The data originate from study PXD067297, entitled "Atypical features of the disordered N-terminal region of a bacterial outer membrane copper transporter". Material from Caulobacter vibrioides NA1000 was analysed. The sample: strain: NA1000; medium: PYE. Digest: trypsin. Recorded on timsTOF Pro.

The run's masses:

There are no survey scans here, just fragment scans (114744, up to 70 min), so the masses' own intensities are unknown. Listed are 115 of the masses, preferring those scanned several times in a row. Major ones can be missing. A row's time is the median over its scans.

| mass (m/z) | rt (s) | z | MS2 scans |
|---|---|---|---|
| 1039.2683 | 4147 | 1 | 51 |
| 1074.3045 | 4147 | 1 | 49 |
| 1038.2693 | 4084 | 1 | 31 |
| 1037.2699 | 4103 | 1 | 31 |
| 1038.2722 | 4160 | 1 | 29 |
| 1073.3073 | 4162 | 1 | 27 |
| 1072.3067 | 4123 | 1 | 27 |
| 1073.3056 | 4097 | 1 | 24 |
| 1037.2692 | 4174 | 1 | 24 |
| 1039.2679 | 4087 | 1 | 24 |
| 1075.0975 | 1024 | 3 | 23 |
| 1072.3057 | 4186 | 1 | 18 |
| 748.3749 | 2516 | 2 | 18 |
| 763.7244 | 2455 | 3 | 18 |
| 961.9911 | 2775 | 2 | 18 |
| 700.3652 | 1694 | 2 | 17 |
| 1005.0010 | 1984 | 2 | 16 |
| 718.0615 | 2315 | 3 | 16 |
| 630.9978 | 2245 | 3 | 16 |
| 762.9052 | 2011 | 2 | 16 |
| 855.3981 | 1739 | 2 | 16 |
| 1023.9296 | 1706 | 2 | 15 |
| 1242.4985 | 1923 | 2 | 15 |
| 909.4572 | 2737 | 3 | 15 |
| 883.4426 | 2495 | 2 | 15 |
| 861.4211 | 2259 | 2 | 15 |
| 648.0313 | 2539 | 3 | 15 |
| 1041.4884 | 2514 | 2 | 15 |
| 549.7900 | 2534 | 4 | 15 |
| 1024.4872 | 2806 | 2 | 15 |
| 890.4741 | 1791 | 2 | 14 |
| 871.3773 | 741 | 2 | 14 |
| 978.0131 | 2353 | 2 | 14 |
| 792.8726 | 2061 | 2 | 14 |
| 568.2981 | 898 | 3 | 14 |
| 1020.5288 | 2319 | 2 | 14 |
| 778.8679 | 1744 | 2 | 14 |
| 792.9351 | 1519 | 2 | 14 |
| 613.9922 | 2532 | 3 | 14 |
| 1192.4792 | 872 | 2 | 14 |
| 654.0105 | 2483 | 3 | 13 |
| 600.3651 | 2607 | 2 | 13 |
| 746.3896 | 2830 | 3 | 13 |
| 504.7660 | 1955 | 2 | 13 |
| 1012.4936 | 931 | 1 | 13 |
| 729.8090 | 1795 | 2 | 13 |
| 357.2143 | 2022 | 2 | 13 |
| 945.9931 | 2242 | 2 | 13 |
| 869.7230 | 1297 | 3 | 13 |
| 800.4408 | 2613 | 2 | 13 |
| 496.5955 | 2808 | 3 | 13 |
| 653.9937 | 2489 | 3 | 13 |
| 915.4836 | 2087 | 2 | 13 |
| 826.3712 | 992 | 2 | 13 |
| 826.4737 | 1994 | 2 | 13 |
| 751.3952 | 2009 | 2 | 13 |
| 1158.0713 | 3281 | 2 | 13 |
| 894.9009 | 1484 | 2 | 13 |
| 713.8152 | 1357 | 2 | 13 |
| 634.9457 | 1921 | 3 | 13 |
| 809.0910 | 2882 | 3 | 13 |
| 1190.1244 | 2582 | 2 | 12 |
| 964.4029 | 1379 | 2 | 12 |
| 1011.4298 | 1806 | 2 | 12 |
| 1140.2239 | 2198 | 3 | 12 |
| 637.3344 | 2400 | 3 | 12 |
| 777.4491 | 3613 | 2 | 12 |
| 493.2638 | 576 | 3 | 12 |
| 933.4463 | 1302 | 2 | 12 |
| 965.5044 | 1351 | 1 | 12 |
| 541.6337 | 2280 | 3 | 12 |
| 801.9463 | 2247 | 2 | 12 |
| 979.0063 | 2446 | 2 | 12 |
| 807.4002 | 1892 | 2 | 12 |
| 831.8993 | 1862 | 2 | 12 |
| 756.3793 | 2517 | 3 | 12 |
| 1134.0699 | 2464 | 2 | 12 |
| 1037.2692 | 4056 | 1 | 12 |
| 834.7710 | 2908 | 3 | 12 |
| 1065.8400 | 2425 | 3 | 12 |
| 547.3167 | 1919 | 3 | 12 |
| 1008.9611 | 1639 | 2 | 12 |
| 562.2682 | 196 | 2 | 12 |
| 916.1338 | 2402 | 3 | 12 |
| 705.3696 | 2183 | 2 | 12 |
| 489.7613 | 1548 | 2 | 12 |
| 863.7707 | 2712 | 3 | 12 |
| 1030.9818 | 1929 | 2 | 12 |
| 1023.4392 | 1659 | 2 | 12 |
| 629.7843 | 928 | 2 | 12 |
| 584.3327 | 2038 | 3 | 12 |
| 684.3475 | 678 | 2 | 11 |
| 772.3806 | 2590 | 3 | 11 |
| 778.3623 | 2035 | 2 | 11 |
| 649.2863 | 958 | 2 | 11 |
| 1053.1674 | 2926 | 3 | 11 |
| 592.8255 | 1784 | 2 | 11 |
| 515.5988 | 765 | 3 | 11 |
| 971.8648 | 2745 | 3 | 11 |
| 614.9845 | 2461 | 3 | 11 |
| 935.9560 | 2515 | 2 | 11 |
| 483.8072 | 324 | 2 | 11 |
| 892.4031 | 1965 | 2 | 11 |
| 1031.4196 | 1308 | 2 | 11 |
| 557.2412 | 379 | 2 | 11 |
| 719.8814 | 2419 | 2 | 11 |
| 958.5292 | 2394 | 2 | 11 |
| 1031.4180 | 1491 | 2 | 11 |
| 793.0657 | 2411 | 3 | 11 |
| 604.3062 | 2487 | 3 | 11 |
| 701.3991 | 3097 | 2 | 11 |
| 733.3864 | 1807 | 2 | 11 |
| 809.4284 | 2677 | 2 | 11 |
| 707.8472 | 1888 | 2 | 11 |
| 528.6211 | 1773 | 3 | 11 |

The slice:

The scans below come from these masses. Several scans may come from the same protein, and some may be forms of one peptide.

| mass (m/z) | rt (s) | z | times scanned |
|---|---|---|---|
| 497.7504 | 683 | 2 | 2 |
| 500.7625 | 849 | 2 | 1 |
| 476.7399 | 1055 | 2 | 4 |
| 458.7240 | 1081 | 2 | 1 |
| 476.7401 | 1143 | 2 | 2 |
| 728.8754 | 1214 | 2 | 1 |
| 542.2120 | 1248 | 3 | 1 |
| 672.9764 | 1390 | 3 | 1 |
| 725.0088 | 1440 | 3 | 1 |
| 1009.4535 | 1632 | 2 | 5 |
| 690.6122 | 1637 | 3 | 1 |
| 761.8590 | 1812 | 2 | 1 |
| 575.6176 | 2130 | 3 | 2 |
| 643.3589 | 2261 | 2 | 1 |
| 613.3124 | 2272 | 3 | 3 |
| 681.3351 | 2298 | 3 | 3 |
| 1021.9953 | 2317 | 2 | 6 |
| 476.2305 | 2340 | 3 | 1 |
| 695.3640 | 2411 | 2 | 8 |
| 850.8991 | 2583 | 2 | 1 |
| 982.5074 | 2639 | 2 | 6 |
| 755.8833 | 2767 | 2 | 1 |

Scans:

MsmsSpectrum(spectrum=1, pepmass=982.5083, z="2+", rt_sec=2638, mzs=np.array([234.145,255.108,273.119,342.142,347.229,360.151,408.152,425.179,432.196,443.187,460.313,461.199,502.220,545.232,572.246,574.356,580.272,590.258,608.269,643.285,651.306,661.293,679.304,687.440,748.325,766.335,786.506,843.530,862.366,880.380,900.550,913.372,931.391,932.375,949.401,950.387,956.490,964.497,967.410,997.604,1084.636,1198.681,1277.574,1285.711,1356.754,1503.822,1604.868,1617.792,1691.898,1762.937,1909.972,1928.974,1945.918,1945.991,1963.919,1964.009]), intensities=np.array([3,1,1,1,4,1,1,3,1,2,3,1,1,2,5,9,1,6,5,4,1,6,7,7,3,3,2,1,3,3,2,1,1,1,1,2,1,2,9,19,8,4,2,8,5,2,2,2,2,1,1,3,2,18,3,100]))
Fragment assignments: 234.145: y2 +SK, 347.229: y3 +I, 460.313: y4 +L, 574.356: y5 +N, 687.440: y6 +I, 786.506: y7 +V, 843.530: y8 +G, 900.550: y9 +G, 997.604: y10 +P, 1084.636: y11 +S, 1198.681: y12 +N, 1285.711: y13 +S, 1356.754: y14 +A, 1503.822: y15 +F, 1604.868: y16 +T, 1691.898: y17 +S, 1762.937: y18 +A, 273.119: b4, 360.151: b5 +S, 461.199: b6 +T, 608.269: b7 +F, 679.304: b8 +A, 766.335: b9 +S, 880.380: b10 +N, 967.410: b11 +S, 1277.574: b15, 1617.792: b18 +INL, 255.108: b4-H2O, 342.142: b5-H2O, 443.187: b6-H2O, 590.258: b7-H2O, 661.293: b8-H2O, 748.325: b9-H2O, 862.366: b10-H2O, 949.401: b11-H2O, 950.387: b11-NH3, 580.272: a7, 651.306: a8, 1964.009: prec
Putative peptide: GGSASTFASNSPGGVINLISK
Assignment confidence: 50%
Alternatives: GGSASTFASNSPGGVINLLSK (confidence 50%)
Protein: TonB-dependent receptor (CCNA_03248, A0A0H3CB68)

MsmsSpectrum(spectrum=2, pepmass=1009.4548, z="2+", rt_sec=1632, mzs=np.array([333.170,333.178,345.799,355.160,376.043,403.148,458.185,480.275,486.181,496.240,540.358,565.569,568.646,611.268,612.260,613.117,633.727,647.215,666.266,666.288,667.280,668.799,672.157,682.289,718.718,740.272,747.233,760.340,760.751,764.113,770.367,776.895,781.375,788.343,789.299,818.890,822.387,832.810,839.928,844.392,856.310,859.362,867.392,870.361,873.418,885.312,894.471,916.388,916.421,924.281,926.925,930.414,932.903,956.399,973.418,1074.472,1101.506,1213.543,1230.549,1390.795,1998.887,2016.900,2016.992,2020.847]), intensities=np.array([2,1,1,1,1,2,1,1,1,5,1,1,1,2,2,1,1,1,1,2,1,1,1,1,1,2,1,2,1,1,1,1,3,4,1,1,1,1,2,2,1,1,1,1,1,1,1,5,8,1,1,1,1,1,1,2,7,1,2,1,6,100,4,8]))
Fragment assignments: 333.178: y3 +GEK, 496.240: y4 +Y, 611.268: y5 +N(+0.98), 781.375: y7 +GL, 1230.549: y11, 822.387: y16++, 930.414: y18++ +DT, 788.343: b9, 916.388: b10 +Q, 973.418: b11 +G, 1074.472: b12 +T, 1213.543: y11-NH3, 486.181: b5-H2O, 956.399: b11-NH3
Putative peptide: TGDTEGGAVQGTYGLN(+0.98)YGEK
Assignment confidence: 90%
Protein: TonB-dependent receptor (CCNA_03248, A0A0H3CB68)

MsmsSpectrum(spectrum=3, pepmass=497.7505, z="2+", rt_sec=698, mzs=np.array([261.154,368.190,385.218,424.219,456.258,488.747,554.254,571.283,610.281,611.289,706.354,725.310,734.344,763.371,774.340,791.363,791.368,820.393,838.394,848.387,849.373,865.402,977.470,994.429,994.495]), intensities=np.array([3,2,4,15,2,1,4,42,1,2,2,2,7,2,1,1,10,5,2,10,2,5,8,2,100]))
Fragment assignments: 261.154: y3 +GGK, 424.219: y4 +Y, 610.281: y6 +AD, 725.310: y7 +D, 838.394: y8 +L, 385.218: b3 +RLD, 456.258: b4 +A, 571.283: b5 +D, 734.344: b6 +Y, 791.368: b7 +G, 848.387: b8 +G, 368.190: b3-NH3, 554.254: b5-NH3, 774.340: b7-NH3, 706.354: a6, 763.371: a7, 820.393: a8, 488.747: prec-H2O++, 994.495: prec
Putative peptide: RLDADYGGK
Assignment confidence: 99%
Protein: TonB-dependent receptor (CCNA_03248, A0A0H3CB68)

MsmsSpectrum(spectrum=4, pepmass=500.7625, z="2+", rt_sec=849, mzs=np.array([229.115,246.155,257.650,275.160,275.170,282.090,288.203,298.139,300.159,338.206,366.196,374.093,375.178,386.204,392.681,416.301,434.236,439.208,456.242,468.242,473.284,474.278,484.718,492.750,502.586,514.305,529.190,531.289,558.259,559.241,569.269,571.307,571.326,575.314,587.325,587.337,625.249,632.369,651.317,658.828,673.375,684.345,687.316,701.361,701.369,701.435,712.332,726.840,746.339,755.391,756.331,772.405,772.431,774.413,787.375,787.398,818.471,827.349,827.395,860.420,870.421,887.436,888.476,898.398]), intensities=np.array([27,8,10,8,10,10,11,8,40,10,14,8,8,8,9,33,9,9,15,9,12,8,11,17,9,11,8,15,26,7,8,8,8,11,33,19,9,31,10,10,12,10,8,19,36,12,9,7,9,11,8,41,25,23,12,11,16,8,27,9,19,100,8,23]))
Fragment assignments: 246.155: y2 +AR, 473.284: y4 +NI, 587.325: y5 +N, 701.369: y6 +N, 772.405: y7 +A, 887.436: y8 +D, 229.115: b2 +LD, 300.159: b3 +A, 684.345: y6-NH3, 625.249: b6-NH3
Putative peptide: LDANNNIAR
Assignment confidence: 99%
Protein: TonB-dependent receptor (CCNA_03248, A0A0H3CB68)

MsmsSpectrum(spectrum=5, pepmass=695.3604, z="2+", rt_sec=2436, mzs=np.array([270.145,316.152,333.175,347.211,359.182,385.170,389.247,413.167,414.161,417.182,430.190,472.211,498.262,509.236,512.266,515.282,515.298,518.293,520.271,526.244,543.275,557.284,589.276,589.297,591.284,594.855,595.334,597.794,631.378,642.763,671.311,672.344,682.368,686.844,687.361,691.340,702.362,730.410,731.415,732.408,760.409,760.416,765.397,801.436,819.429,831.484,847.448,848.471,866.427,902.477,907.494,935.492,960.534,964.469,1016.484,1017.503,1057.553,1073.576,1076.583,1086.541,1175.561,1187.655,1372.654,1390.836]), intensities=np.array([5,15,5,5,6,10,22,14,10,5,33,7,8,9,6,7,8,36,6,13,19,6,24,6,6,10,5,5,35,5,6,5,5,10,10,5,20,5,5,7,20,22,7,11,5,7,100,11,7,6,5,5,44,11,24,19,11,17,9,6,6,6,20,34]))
Fragment assignments: 389.247: y3 +TIR, 518.293: y4 +E, 631.378: y5 +I, 760.416: y6 +Q(+0.98), 847.448: y7 +S, 960.534: y8 +L, 1187.655: y10 +LN, 316.152: b3 +SDL, 430.190: b4 +N, 543.275: b5 +L, 1057.553: y9-NH3, 413.167: b4-NH3, 526.244: b5-NH3, 515.282: a5, 686.844: prec-NH3++
Putative peptide: SDLNLSQ(+0.98)IETIR
Assignment confidence: 99%
Protein: TonB-dependent receptor (CCNA_03248, A0A0H3CB68)

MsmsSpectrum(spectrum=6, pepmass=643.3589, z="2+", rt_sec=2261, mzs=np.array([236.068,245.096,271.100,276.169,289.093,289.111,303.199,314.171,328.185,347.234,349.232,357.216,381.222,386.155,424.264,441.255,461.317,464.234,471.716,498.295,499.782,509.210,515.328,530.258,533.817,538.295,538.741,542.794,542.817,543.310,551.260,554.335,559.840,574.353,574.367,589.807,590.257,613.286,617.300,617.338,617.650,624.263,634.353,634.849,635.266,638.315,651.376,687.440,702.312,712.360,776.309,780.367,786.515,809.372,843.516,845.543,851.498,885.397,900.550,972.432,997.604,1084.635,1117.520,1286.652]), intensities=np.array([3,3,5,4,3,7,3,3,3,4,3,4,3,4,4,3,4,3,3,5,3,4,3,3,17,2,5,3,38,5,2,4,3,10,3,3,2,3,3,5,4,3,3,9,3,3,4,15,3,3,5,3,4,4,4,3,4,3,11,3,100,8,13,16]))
Fragment assignments: 347.234: y3 +ISK, 574.353: y5 +NL, 687.440: y6 +I, 786.515: y7 +V, 843.516: y8 +G, 900.550: y9 +G, 997.604: y10 +P, 1084.635: y11 +S, 542.817: y11++, 289.111: b3 +SNS, 712.360: b8, 533.817: y11-H2O++, 271.100: b3-H2O, 809.372: b9-NH3, 634.353: prec-H2O++, 634.849: prec-NH3++, 538.295: int PGGVIN
Putative peptide: SNSPGGVINLISK
Assignment confidence: 50%
Alternatives: SNSPGGVINLLSK (confidence 50%)
Protein: TonB-dependent receptor (CCNA_03248, A0A0H3CB68)

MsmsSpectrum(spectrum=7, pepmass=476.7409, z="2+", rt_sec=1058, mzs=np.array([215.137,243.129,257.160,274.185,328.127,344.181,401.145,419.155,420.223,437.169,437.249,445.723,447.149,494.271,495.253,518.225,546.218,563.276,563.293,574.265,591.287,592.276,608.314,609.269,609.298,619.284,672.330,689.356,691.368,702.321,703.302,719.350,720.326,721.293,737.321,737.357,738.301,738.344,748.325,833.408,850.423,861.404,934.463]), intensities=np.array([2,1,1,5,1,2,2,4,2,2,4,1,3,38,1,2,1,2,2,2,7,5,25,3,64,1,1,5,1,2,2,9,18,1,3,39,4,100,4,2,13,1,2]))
Fragment assignments: 274.185: y2 +VR, 437.249: y3 +Y, 494.271: y4 +G, 609.298: y5 +N(+0.98), 738.344: y6 +E, 215.137: b2 +TL, 344.181: b3 +E, 257.160: y2-NH3, 420.223: y3-NH3, 592.276: y5-NH3, 720.326: y6-H2O, 833.408: y7-H2O
Putative peptide: TLEN(+0.98)GYVR
Assignment confidence: 25%
Protein: TonB-dependent receptor (CCNA_03248, A0A0H3CB68), if the peptide is right

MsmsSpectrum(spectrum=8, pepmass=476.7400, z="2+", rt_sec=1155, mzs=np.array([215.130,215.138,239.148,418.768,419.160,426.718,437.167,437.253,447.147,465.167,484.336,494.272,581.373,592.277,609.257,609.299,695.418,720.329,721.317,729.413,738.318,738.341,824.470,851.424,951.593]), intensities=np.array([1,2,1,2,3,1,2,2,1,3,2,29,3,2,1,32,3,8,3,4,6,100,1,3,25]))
Fragment assignments: 437.253: y3 +YVR, 494.272: y4 +G, 609.299: y5 +N(+0.98), 738.341: y6 +E, 851.424: y7 +L, 215.138: b2 +TL, 592.277: y5-NH3, 720.329: y6-H2O, 721.317: y6-NH3
Putative peptide: TLEN(+0.98)GYVR
Assignment confidence: 99%
Protein: TonB-dependent receptor (CCNA_03248, A0A0H3CB68)

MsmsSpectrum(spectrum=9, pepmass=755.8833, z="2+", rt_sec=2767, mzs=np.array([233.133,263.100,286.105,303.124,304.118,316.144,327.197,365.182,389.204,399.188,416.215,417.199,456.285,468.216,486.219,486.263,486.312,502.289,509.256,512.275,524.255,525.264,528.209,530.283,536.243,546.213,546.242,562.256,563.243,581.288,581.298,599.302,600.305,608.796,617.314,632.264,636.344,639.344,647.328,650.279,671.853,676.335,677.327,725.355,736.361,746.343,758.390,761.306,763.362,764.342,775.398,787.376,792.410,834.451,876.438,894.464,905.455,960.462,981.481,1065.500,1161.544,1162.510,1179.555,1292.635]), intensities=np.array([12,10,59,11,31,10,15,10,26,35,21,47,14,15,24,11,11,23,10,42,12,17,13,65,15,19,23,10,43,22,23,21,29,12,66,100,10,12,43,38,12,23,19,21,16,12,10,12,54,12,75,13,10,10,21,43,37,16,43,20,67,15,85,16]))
Fragment assignments: 894.464: y8, 981.481: y9 +S, 304.118: b3 +TDS, 417.199: b4 +L, 530.283: b5 +L, 617.314: b6 +S, 1065.500: b10, 1179.555: b11 +N, 1292.635: b12 +I, 876.438: y8-H2O, 286.105: b3-H2O, 399.188: b4-H2O, 512.275: b5-H2O, 599.302: b6-H2O, 960.462: b9-H2O, 1161.544: b11-H2O, 1162.510: b11-NH3, 389.204: a4, 502.289: a5, 416.215: int TSNI, 563.243: int PYTSN, 676.335: int PYTSNI
Putative peptide: TDSLLSPYTSNIVT
Assignment confidence: 99%
Protein: TonB-dependent receptor (CCNA_03248, A0A0H3CB68)

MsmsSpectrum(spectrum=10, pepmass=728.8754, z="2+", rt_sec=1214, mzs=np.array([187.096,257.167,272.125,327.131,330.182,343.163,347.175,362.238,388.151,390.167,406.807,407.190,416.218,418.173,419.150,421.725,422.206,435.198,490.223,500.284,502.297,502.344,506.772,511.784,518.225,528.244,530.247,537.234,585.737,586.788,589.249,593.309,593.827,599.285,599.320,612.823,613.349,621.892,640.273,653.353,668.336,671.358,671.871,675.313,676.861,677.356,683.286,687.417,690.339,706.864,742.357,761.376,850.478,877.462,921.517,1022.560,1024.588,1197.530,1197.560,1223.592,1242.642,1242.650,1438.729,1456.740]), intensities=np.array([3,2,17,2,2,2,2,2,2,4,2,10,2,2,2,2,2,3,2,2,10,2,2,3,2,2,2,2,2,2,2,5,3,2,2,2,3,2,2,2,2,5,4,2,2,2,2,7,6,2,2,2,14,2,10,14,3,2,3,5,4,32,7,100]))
Fragment assignments: 502.297: y5, 687.417: y6 +K(+57.02), 850.478: y7 +Y, 921.517: y8 +A, 1022.560: y9 +T, 511.784: y9++, 593.309: y10++ +Y, 1242.650: y11 +G, 671.358: y12++ +V, 272.125: b3 +DVG, 1197.560: b11, 599.285: b11++, 612.823: y11-H2O++, 518.225: b5-H2O, 1456.740: prec
Putative peptide: DVGYTAYK(+57.02)GGQIK
Assignment confidence: 75%
Protein: TonB-dependent receptor (CCNA_03248, A0A0H3CB68), if the peptide is right

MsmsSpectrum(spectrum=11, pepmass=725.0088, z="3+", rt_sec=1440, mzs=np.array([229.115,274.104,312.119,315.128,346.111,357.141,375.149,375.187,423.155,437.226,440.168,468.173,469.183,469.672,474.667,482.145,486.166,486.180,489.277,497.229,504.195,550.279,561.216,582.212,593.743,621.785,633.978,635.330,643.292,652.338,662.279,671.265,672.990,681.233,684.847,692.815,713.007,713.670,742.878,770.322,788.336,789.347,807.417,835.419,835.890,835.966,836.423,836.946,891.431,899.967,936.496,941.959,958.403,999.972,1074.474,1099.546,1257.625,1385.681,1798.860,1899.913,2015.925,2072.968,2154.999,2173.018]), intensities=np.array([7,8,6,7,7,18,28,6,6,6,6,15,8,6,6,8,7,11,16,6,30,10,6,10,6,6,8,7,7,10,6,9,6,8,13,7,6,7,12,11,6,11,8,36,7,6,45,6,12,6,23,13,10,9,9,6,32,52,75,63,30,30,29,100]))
Relative to scan 2, the neutral mass is about 155.11 Da heavier. Shared peaks include scan 2's b9 and b12. Shifted by that mass: scan 2's y7 to 936.496 (y8 here), y11 to 1385.681 (y12 here).
Fragment assignments: 489.277: y4, 652.338: y5 +Y, 936.496: y8 +GLN, 1099.546: y9 +Y, 550.279: y9++, 1257.625: y11 +GT, 1385.681: y12 +Q, 742.878: y13++ +V, 835.419: y16++ +GGA, 1798.860: y17 +E, 1899.913: y18 +T, 633.978: y18+++, 274.104: b3 +TGD, 375.149: b4 +T, 504.195: b5 +E, 561.216: b6 +G, 788.336: b9 +GAV, 1074.474: b12 +QGT, 999.972: b20++, 375.187: y6-NH3++, 891.431: y17-NH3++, 941.959: y18-NH3++, 357.141: b4-H2O, 486.180: b5-H2O, 671.265: b8-H2O, 770.322: b9-H2O, 2173.018: prec, 315.128: int EGGA
Putative peptide: TGDTEGGAVQGTYGLNYGEKR
Assignment confidence: 99%
Protein: TonB-dependent receptor (CCNA_03248, A0A0H3CB68)

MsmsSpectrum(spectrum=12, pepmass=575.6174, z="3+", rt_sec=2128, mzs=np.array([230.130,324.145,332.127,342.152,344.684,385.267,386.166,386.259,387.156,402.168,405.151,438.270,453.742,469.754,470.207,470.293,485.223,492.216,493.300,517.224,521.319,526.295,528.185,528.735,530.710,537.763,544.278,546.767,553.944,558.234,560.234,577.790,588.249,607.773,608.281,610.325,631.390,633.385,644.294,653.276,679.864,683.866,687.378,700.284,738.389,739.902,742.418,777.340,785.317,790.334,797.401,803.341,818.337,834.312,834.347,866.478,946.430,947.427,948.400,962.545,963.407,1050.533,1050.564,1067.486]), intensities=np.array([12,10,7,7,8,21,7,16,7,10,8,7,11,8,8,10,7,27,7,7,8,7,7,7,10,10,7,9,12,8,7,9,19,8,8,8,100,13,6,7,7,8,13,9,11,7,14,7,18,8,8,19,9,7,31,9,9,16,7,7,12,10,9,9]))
Fragment assignments: 631.390: y5, 739.902: y12++, 797.401: y13++ +D, 803.341: b7, 402.168: b7++, 742.418: y6-NH3, 785.317: b7-H2O, 948.400: b8-H2O
Putative peptide: MDDRTPSYQFVPIR
Assignment confidence: 65%
Protein: TonB-dependent receptor (CCNA_03248, A0A0H3CB68), if the peptide is right

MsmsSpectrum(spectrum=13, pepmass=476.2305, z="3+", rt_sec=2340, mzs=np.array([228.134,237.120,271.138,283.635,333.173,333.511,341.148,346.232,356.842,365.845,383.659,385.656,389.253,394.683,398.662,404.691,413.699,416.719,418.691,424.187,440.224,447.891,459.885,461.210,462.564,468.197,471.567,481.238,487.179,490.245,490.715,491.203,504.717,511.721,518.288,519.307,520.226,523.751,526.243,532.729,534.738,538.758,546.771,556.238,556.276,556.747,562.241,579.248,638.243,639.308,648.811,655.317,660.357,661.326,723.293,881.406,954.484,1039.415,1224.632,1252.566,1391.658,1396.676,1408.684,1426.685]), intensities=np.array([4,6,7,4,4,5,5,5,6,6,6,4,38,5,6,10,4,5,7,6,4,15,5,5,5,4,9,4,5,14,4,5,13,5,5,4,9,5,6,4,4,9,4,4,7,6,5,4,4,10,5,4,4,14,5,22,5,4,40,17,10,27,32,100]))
Fragment assignments: no ion series assigned
Putative peptide: no peptide assigned

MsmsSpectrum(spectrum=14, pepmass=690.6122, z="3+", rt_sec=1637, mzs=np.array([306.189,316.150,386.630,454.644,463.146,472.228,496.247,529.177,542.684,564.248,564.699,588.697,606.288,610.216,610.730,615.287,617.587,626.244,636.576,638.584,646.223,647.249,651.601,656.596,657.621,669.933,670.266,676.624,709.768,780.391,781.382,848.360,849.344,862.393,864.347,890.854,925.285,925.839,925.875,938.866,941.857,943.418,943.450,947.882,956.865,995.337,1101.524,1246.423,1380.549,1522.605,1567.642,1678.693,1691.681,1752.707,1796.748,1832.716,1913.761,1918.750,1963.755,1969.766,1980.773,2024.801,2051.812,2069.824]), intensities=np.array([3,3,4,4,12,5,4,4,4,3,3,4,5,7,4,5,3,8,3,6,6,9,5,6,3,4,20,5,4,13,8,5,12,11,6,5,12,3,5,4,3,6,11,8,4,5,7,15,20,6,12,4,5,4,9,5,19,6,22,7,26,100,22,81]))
Fragment assignments: 496.247: y4, 780.391: y7 +GLN, 943.450: y8 +Y, 472.228: y8++, 1101.524: y10 +GT, 615.287: y11++ +Q, 848.360: y16++, 1796.748: y17 +T, 316.150: y3-NH3, 606.288: y11-H2O++, 947.882: y18-NH3++, 2069.824: prec
Putative peptide: TGDTEGGAVQGTYGLNYGEK with an iron(III) ion in place of three protons (+52.911 Da) (unlocalised)
Assignment confidence: 40%
Protein: TonB-dependent receptor (CCNA_03248, A0A0H3CB68), if the peptide is right

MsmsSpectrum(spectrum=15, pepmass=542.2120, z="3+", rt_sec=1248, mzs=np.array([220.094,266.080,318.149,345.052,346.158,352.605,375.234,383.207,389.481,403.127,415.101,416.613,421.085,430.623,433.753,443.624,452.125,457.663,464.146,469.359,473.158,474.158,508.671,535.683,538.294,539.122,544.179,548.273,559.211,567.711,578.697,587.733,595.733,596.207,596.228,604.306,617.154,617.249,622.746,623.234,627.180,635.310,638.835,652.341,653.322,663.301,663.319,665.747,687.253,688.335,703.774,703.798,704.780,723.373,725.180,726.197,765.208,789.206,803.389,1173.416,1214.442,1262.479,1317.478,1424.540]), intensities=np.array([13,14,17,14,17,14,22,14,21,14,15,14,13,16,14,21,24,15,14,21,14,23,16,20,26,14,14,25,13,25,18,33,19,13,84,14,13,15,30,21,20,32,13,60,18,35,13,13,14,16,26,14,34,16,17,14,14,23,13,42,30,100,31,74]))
Fragment assignments: 375.234: y3 +SIR, 538.294: y4 +Y, 652.341: y5 +N, 723.373: y6 +A, 595.733: y11++, 1424.540: y13 +YA, 635.310: y5-NH3, 1173.416: y11-NH3, 703.774: y13-H2O++
Putative peptide: AEYAGGEGNANYSIR plus an iron(III) ion in place of three protons (+52.911 Da), site not determined
Assignment confidence: 40%
Protein: TonB-dependent receptor (CCNA_03248, A0A0H3CB68), if the peptide is right

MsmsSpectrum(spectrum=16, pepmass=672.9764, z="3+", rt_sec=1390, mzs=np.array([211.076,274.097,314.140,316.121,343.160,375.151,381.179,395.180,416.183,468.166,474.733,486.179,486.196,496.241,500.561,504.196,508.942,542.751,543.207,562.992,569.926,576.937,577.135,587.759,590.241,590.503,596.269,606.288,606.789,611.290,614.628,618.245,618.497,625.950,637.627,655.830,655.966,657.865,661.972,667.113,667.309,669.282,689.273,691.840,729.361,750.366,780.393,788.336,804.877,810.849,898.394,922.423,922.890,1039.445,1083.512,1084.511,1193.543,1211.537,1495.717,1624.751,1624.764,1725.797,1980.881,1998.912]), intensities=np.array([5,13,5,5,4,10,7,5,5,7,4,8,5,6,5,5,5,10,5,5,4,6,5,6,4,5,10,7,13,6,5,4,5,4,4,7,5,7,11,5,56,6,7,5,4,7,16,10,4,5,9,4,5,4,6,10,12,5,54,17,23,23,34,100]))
Relative to scan 2, this peptide measures about 0.99 Da lighter. Shared peaks include that scan's b9 and y4. Shifted by that mass: scan 2's y7 to 780.393.
Fragment assignments: 496.241: y4, 780.393: y7 +GLN, 375.151: b4, 504.196: b5 +E, 618.245: b7 +GG, 689.273: b8 +A, 788.336: b9 +V, 1083.512: y10-H2O, 1084.511: y10-NH3, 542.751: y10-NH3++, 606.288: y11-H2O++, 606.789: y11-NH3++, 655.830: y12-H2O++, 691.840: y13-NH3++, 1495.717: y15-H2O, 1624.764: y16-H2O, 1725.797: y17-H2O, 486.179: b5-H2O, 543.207: b6-H2O, 898.394: b10-H2O, 590.241: a7, 667.309: prec-NH3+++
Putative peptide: TGDTEGGAVQGTYGLNYGEK
Assignment confidence: 85%
Protein: TonB-dependent receptor (CCNA_03248, A0A0H3CB68)

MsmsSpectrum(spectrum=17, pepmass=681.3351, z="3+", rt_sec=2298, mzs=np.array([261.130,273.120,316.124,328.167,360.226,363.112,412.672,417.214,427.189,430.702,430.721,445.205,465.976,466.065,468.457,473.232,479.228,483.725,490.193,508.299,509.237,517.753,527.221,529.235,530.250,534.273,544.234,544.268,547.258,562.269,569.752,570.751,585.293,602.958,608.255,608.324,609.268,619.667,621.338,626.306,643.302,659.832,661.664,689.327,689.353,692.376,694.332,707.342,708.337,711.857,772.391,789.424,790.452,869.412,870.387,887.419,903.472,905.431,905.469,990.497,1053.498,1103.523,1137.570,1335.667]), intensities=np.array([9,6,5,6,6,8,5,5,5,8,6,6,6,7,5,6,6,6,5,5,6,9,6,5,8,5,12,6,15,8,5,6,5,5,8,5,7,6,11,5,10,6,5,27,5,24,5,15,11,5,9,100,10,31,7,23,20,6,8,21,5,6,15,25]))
Fragment assignments: 360.226: y3 +NVK, 621.338: y5 +NF, 692.376: y6 +A, 789.424: y7 +P, 903.472: y8 +N, 990.497: y9 +S, 1137.570: y10 +F, 1335.667: y12 +PT, 473.232: b5, 544.268: b6 +A, 707.342: b7 +Y, 905.431: b9 +PT, 772.391: y7-NH3, 659.832: y12-NH3++, 689.327: b7-H2O, 887.419: b9-H2O, 273.120: int GTN, 509.237: int YPTF
Putative peptide: VTGTNAYPTFSNPANFNVK
Assignment confidence: 99%
Protein: TonB-dependent receptor (CCNA_03248, A0A0H3CB68)

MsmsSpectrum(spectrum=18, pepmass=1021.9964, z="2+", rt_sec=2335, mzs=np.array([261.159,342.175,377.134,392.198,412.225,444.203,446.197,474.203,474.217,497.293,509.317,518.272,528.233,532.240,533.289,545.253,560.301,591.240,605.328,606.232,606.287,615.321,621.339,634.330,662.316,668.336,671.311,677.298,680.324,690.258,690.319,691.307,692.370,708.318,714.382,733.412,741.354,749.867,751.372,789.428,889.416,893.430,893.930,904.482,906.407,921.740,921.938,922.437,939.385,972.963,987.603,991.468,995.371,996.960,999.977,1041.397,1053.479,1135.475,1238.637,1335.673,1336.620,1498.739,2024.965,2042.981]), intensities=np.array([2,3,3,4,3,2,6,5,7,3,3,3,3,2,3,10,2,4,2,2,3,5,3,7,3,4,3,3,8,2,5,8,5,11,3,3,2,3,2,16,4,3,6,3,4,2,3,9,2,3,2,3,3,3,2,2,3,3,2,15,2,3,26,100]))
Relative to scan 17, this peptide measures about 0.99 Da heavier. Shared peaks include that scan's y5, y6, y7 and y12. Moved by the same mass: scan 17's b5 to 474.217, b6 to 545.253, b9 to 906.407.
Fragment assignments: 621.339: y5, 692.370: y6 +A, 789.428: y7 +P, 1238.637: y11, 1335.673: y12 +P, 668.336: y12++, 1498.739: y13 +Y, 749.867: y13++, 893.430: y16++ +TN(+0.98)A, 921.938: y17++ +G, 474.217: b5, 545.253: b6 +A, 708.318: b7 +Y, 906.407: b9 +PT, 1053.479: b10 +F, 741.354: y13-NH3++, 528.233: b6-NH3, 690.319: b7-H2O, 691.307: b7-NH3, 680.324: a7, 2042.981: prec
Putative peptide: VTGTN(+0.98)AYPTFSNPANFNVK
Assignment confidence: 95%
Protein: TonB-dependent receptor (CCNA_03248, A0A0H3CB68)

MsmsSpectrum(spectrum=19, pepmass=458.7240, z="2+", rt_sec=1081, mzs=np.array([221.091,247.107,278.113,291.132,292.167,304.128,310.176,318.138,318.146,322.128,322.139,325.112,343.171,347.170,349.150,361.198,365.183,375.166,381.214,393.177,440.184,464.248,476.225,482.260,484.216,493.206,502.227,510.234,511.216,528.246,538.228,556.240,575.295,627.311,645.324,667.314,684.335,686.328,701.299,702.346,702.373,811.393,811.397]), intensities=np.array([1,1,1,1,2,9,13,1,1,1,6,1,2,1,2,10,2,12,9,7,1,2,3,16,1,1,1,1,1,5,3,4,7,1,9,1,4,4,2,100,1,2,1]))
Fragment assignments: 310.176: y2 +YK, 381.214: y3 +A, 482.260: y4 +T, 645.324: y5 +Y, 702.346: y6 +G, 292.167: y2-H2O, 464.248: y4-H2O, 627.311: y5-H2O, 684.335: y6-H2O, 221.091: int GY, 304.128: int GYT-H2O, 322.139: int GYT, 393.177: int GYTA
Putative peptide: DVGYTAYK
Assignment confidence: 99%
Protein: TonB-dependent receptor (CCNA_03248, A0A0H3CB68)

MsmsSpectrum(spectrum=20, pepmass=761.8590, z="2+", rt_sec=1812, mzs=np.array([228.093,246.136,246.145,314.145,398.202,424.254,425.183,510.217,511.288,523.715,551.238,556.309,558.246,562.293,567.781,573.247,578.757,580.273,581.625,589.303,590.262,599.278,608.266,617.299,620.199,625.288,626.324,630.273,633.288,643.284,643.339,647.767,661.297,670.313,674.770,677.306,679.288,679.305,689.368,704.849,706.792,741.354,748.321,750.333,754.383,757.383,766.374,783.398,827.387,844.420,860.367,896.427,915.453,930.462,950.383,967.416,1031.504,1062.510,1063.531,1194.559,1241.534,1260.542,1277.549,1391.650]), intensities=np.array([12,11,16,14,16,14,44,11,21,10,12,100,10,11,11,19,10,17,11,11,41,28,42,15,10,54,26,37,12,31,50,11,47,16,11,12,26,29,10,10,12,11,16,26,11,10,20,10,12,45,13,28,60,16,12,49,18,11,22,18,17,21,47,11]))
Fragment assignments: 246.145: y2 +IN, 556.309: y6, 643.339: y7 +S, 757.383: y8 +N, 844.420: y9 +S, 915.453: y10 +A, 1062.510: y11 +F, 608.266: b7, 679.305: b8 +A, 967.416: b11 +SNS, 827.387: y9-NH3, 1391.650: y15-NH3, 590.262: b7-H2O, 661.297: b8-H2O, 748.321: b9-H2O, 950.383: b11-NH3, 1260.542: b15-NH3, 580.273: a7, 424.254: int PGGVI
Putative peptide: GGSASTFASNSPGGVIN
Assignment confidence: 90%
Protein: TonB-dependent receptor (CCNA_03248, A0A0H3CB68)

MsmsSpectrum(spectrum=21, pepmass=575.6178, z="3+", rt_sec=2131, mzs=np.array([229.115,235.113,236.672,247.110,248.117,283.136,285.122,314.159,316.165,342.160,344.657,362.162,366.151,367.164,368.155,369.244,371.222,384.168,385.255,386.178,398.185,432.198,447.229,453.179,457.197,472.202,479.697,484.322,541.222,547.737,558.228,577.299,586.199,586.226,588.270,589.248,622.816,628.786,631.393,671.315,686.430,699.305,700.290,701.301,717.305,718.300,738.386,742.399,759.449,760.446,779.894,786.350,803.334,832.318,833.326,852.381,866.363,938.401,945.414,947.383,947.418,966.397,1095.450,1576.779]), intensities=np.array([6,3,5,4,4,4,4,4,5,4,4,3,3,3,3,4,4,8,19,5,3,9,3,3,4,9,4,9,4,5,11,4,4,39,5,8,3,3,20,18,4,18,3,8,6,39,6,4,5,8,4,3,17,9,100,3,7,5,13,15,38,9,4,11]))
Fragment assignments: 385.255: y3 +PIR, 484.322: y4 +V, 631.393: y5 +F, 759.449: y6 +Q, 803.334: b7, 966.397: b8 +Y, 547.737: b9++ +Q, 1576.779: y13-NH3, 938.401: a8
Putative peptide: MDDRTPSYQFVPIR
Assignment confidence: 85%
Protein: TonB-dependent receptor (CCNA_03248, A0A0H3CB68)

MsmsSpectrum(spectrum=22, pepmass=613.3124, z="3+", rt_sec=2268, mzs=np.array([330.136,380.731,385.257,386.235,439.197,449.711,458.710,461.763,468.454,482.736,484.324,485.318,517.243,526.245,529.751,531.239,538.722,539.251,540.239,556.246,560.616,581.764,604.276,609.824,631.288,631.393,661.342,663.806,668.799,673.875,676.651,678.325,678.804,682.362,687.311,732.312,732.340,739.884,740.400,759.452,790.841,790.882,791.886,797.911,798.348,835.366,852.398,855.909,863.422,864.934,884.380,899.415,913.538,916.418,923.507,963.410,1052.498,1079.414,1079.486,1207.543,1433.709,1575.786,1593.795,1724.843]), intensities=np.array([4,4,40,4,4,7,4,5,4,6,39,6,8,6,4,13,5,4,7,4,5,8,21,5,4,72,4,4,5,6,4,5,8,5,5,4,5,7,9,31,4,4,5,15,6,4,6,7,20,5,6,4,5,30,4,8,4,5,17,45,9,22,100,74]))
Relative to scan 21, the neutral mass is about 113.08 Da heavier. The peaks in common include that scan's y3, y4, y5 and y6. Shifted by that mass, divided by the ion's charge: that scan's b7 to 916.418 (b8 here), b8 to 1079.486 (b9 here), b9++ to 604.276 (b10++ here).
Fragment assignments: 385.257: y3 +PIR, 484.324: y4 +V, 631.393: y5 +F, 759.452: y6 +Q, 461.763: y7++ +Y, 739.884: y12++, 1593.795: y13 +D, 1724.843: y14 +M, 631.288: b5, 732.340: b6 +T, 916.418: b8 +PS, 458.710: b8++, 1079.486: b9 +Y, 540.239: b9++, 1207.543: b10 +Q, 604.276: b10++, 673.875: y11-NH3++, 1575.786: y13-H2O, 449.711: b8-H2O++, 531.239: b9-H2O++, 668.799: b11-H2O++, 439.197: int YQF
Putative peptide: LMDDRTPSYQFVPIR
Assignment confidence: 99%
Protein: TonB-dependent receptor (CCNA_03248, A0A0H3CB68)

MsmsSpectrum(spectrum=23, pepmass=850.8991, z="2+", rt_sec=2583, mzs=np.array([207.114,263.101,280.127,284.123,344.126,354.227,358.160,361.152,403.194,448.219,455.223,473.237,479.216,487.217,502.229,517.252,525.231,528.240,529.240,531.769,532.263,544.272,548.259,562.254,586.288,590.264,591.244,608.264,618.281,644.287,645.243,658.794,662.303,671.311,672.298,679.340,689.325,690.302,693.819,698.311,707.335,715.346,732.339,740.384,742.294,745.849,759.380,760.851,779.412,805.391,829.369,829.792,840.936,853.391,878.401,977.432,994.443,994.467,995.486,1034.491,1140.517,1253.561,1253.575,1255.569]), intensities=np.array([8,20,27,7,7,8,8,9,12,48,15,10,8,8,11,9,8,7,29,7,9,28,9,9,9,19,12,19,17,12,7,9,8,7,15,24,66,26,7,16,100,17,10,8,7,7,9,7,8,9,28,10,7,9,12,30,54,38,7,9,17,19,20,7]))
Relative to scan 17, the neutral mass is about 341.20 Da lighter. The peaks in common include scan 17's b5, b6 and b7. Shifted by that mass: scan 17's y7 to 448.219 (y4 here), y12 to 994.467 (y9 here).
Fragment assignments: 280.127: y2 +NF, 448.219: y4 +PA, 562.254: y5 +N, 994.467: y9, 473.237: b5, 544.272: b6 +A, 707.335: b7 +Y, 1253.575: b12, 263.101: y2-NH3, 977.432: y9-NH3, 1140.517: y10-NH3, 455.223: b5-H2O, 689.325: b7-H2O, 690.302: b7-NH3, 1034.491: b10-H2O, 679.340: a7
Putative peptide: VTGTNAYPTFSNPANF
Assignment confidence: 90%
Protein: TonB-dependent receptor (CCNA_03248, A0A0H3CB68)

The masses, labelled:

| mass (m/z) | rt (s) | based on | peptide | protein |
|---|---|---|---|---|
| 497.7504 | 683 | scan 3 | RLDADYGGK | TonB-dependent receptor (A0A0H3CB68) |
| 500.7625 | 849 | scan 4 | LDANNNIAR | TonB-dependent receptor (A0A0H3CB68) |
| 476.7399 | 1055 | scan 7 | TLEN(+0.98)GYVR (only a guess) | TonB-dependent receptor (A0A0H3CB68), if the peptide is right |
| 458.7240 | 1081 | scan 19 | DVGYTAYK | TonB-dependent receptor (A0A0H3CB68) |
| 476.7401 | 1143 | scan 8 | TLEN(+0.98)GYVR | TonB-dependent receptor (A0A0H3CB68) |
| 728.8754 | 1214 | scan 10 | DVGYTAYK(+57.02)GGQIK (uncertain) | TonB-dependent receptor (A0A0H3CB68), if the peptide is right |
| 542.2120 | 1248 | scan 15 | AEYAGGEGNANYSIR with an iron(III) ion in place of three protons (+52.911 Da) (unlocalised) (only a guess) | TonB-dependent receptor (A0A0H3CB68), if the peptide is right |
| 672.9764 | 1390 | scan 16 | TGDTEGGAVQGTYGLNYGEK | TonB-dependent receptor (A0A0H3CB68) |
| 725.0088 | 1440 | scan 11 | TGDTEGGAVQGTYGLNYGEKR | TonB-dependent receptor (A0A0H3CB68) |
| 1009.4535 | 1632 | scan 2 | TGDTEGGAVQGTYGLN(+0.98)YGEK | TonB-dependent receptor (A0A0H3CB68) |
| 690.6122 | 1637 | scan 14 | TGDTEGGAVQGTYGLNYGEK with an iron(III) ion in place of three protons (+52.911 Da) (unlocalised) (only a guess) | TonB-dependent receptor (A0A0H3CB68), if the peptide is right |
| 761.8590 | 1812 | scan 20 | GGSASTFASNSPGGVIN | TonB-dependent receptor (A0A0H3CB68) |
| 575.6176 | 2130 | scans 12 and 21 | MDDRTPSYQFVPIR | TonB-dependent receptor (A0A0H3CB68) |
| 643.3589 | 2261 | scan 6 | SNSPGGVINLISK (I or L uncertain) | TonB-dependent receptor (A0A0H3CB68) |
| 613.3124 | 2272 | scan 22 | LMDDRTPSYQFVPIR | TonB-dependent receptor (A0A0H3CB68) |
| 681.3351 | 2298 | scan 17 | VTGTNAYPTFSNPANFNVK | TonB-dependent receptor (A0A0H3CB68) |
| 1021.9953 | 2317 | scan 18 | VTGTN(+0.98)AYPTFSNPANFNVK | TonB-dependent receptor (A0A0H3CB68) |
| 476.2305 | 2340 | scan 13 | unknown | - |
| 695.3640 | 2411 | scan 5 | SDLNLSQ(+0.98)IETIR | TonB-dependent receptor (A0A0H3CB68) |
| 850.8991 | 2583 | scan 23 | VTGTNAYPTFSNPANF | TonB-dependent receptor (A0A0H3CB68) |
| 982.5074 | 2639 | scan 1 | GGSASTFASNSPGGVINLISK (I or L uncertain) | TonB-dependent receptor (A0A0H3CB68) |
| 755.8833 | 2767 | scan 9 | TDSLLSPYTSNIVT | TonB-dependent receptor (A0A0H3CB68) |

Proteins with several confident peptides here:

- Scans 1, 2, 3, 4, 5, 6, 8, 9, 11, 16, 17, 18, 19, 20, 21, 22 and 23: 15 peptides of TonB-dependent receptor (CCNA_03248, A0A0H3CB68). These scans cover residues 146-207, 228-235, 246-253 and 258-314 of its 837 residues. Scans 7, 10, 12, 14 and 15 may belong here too.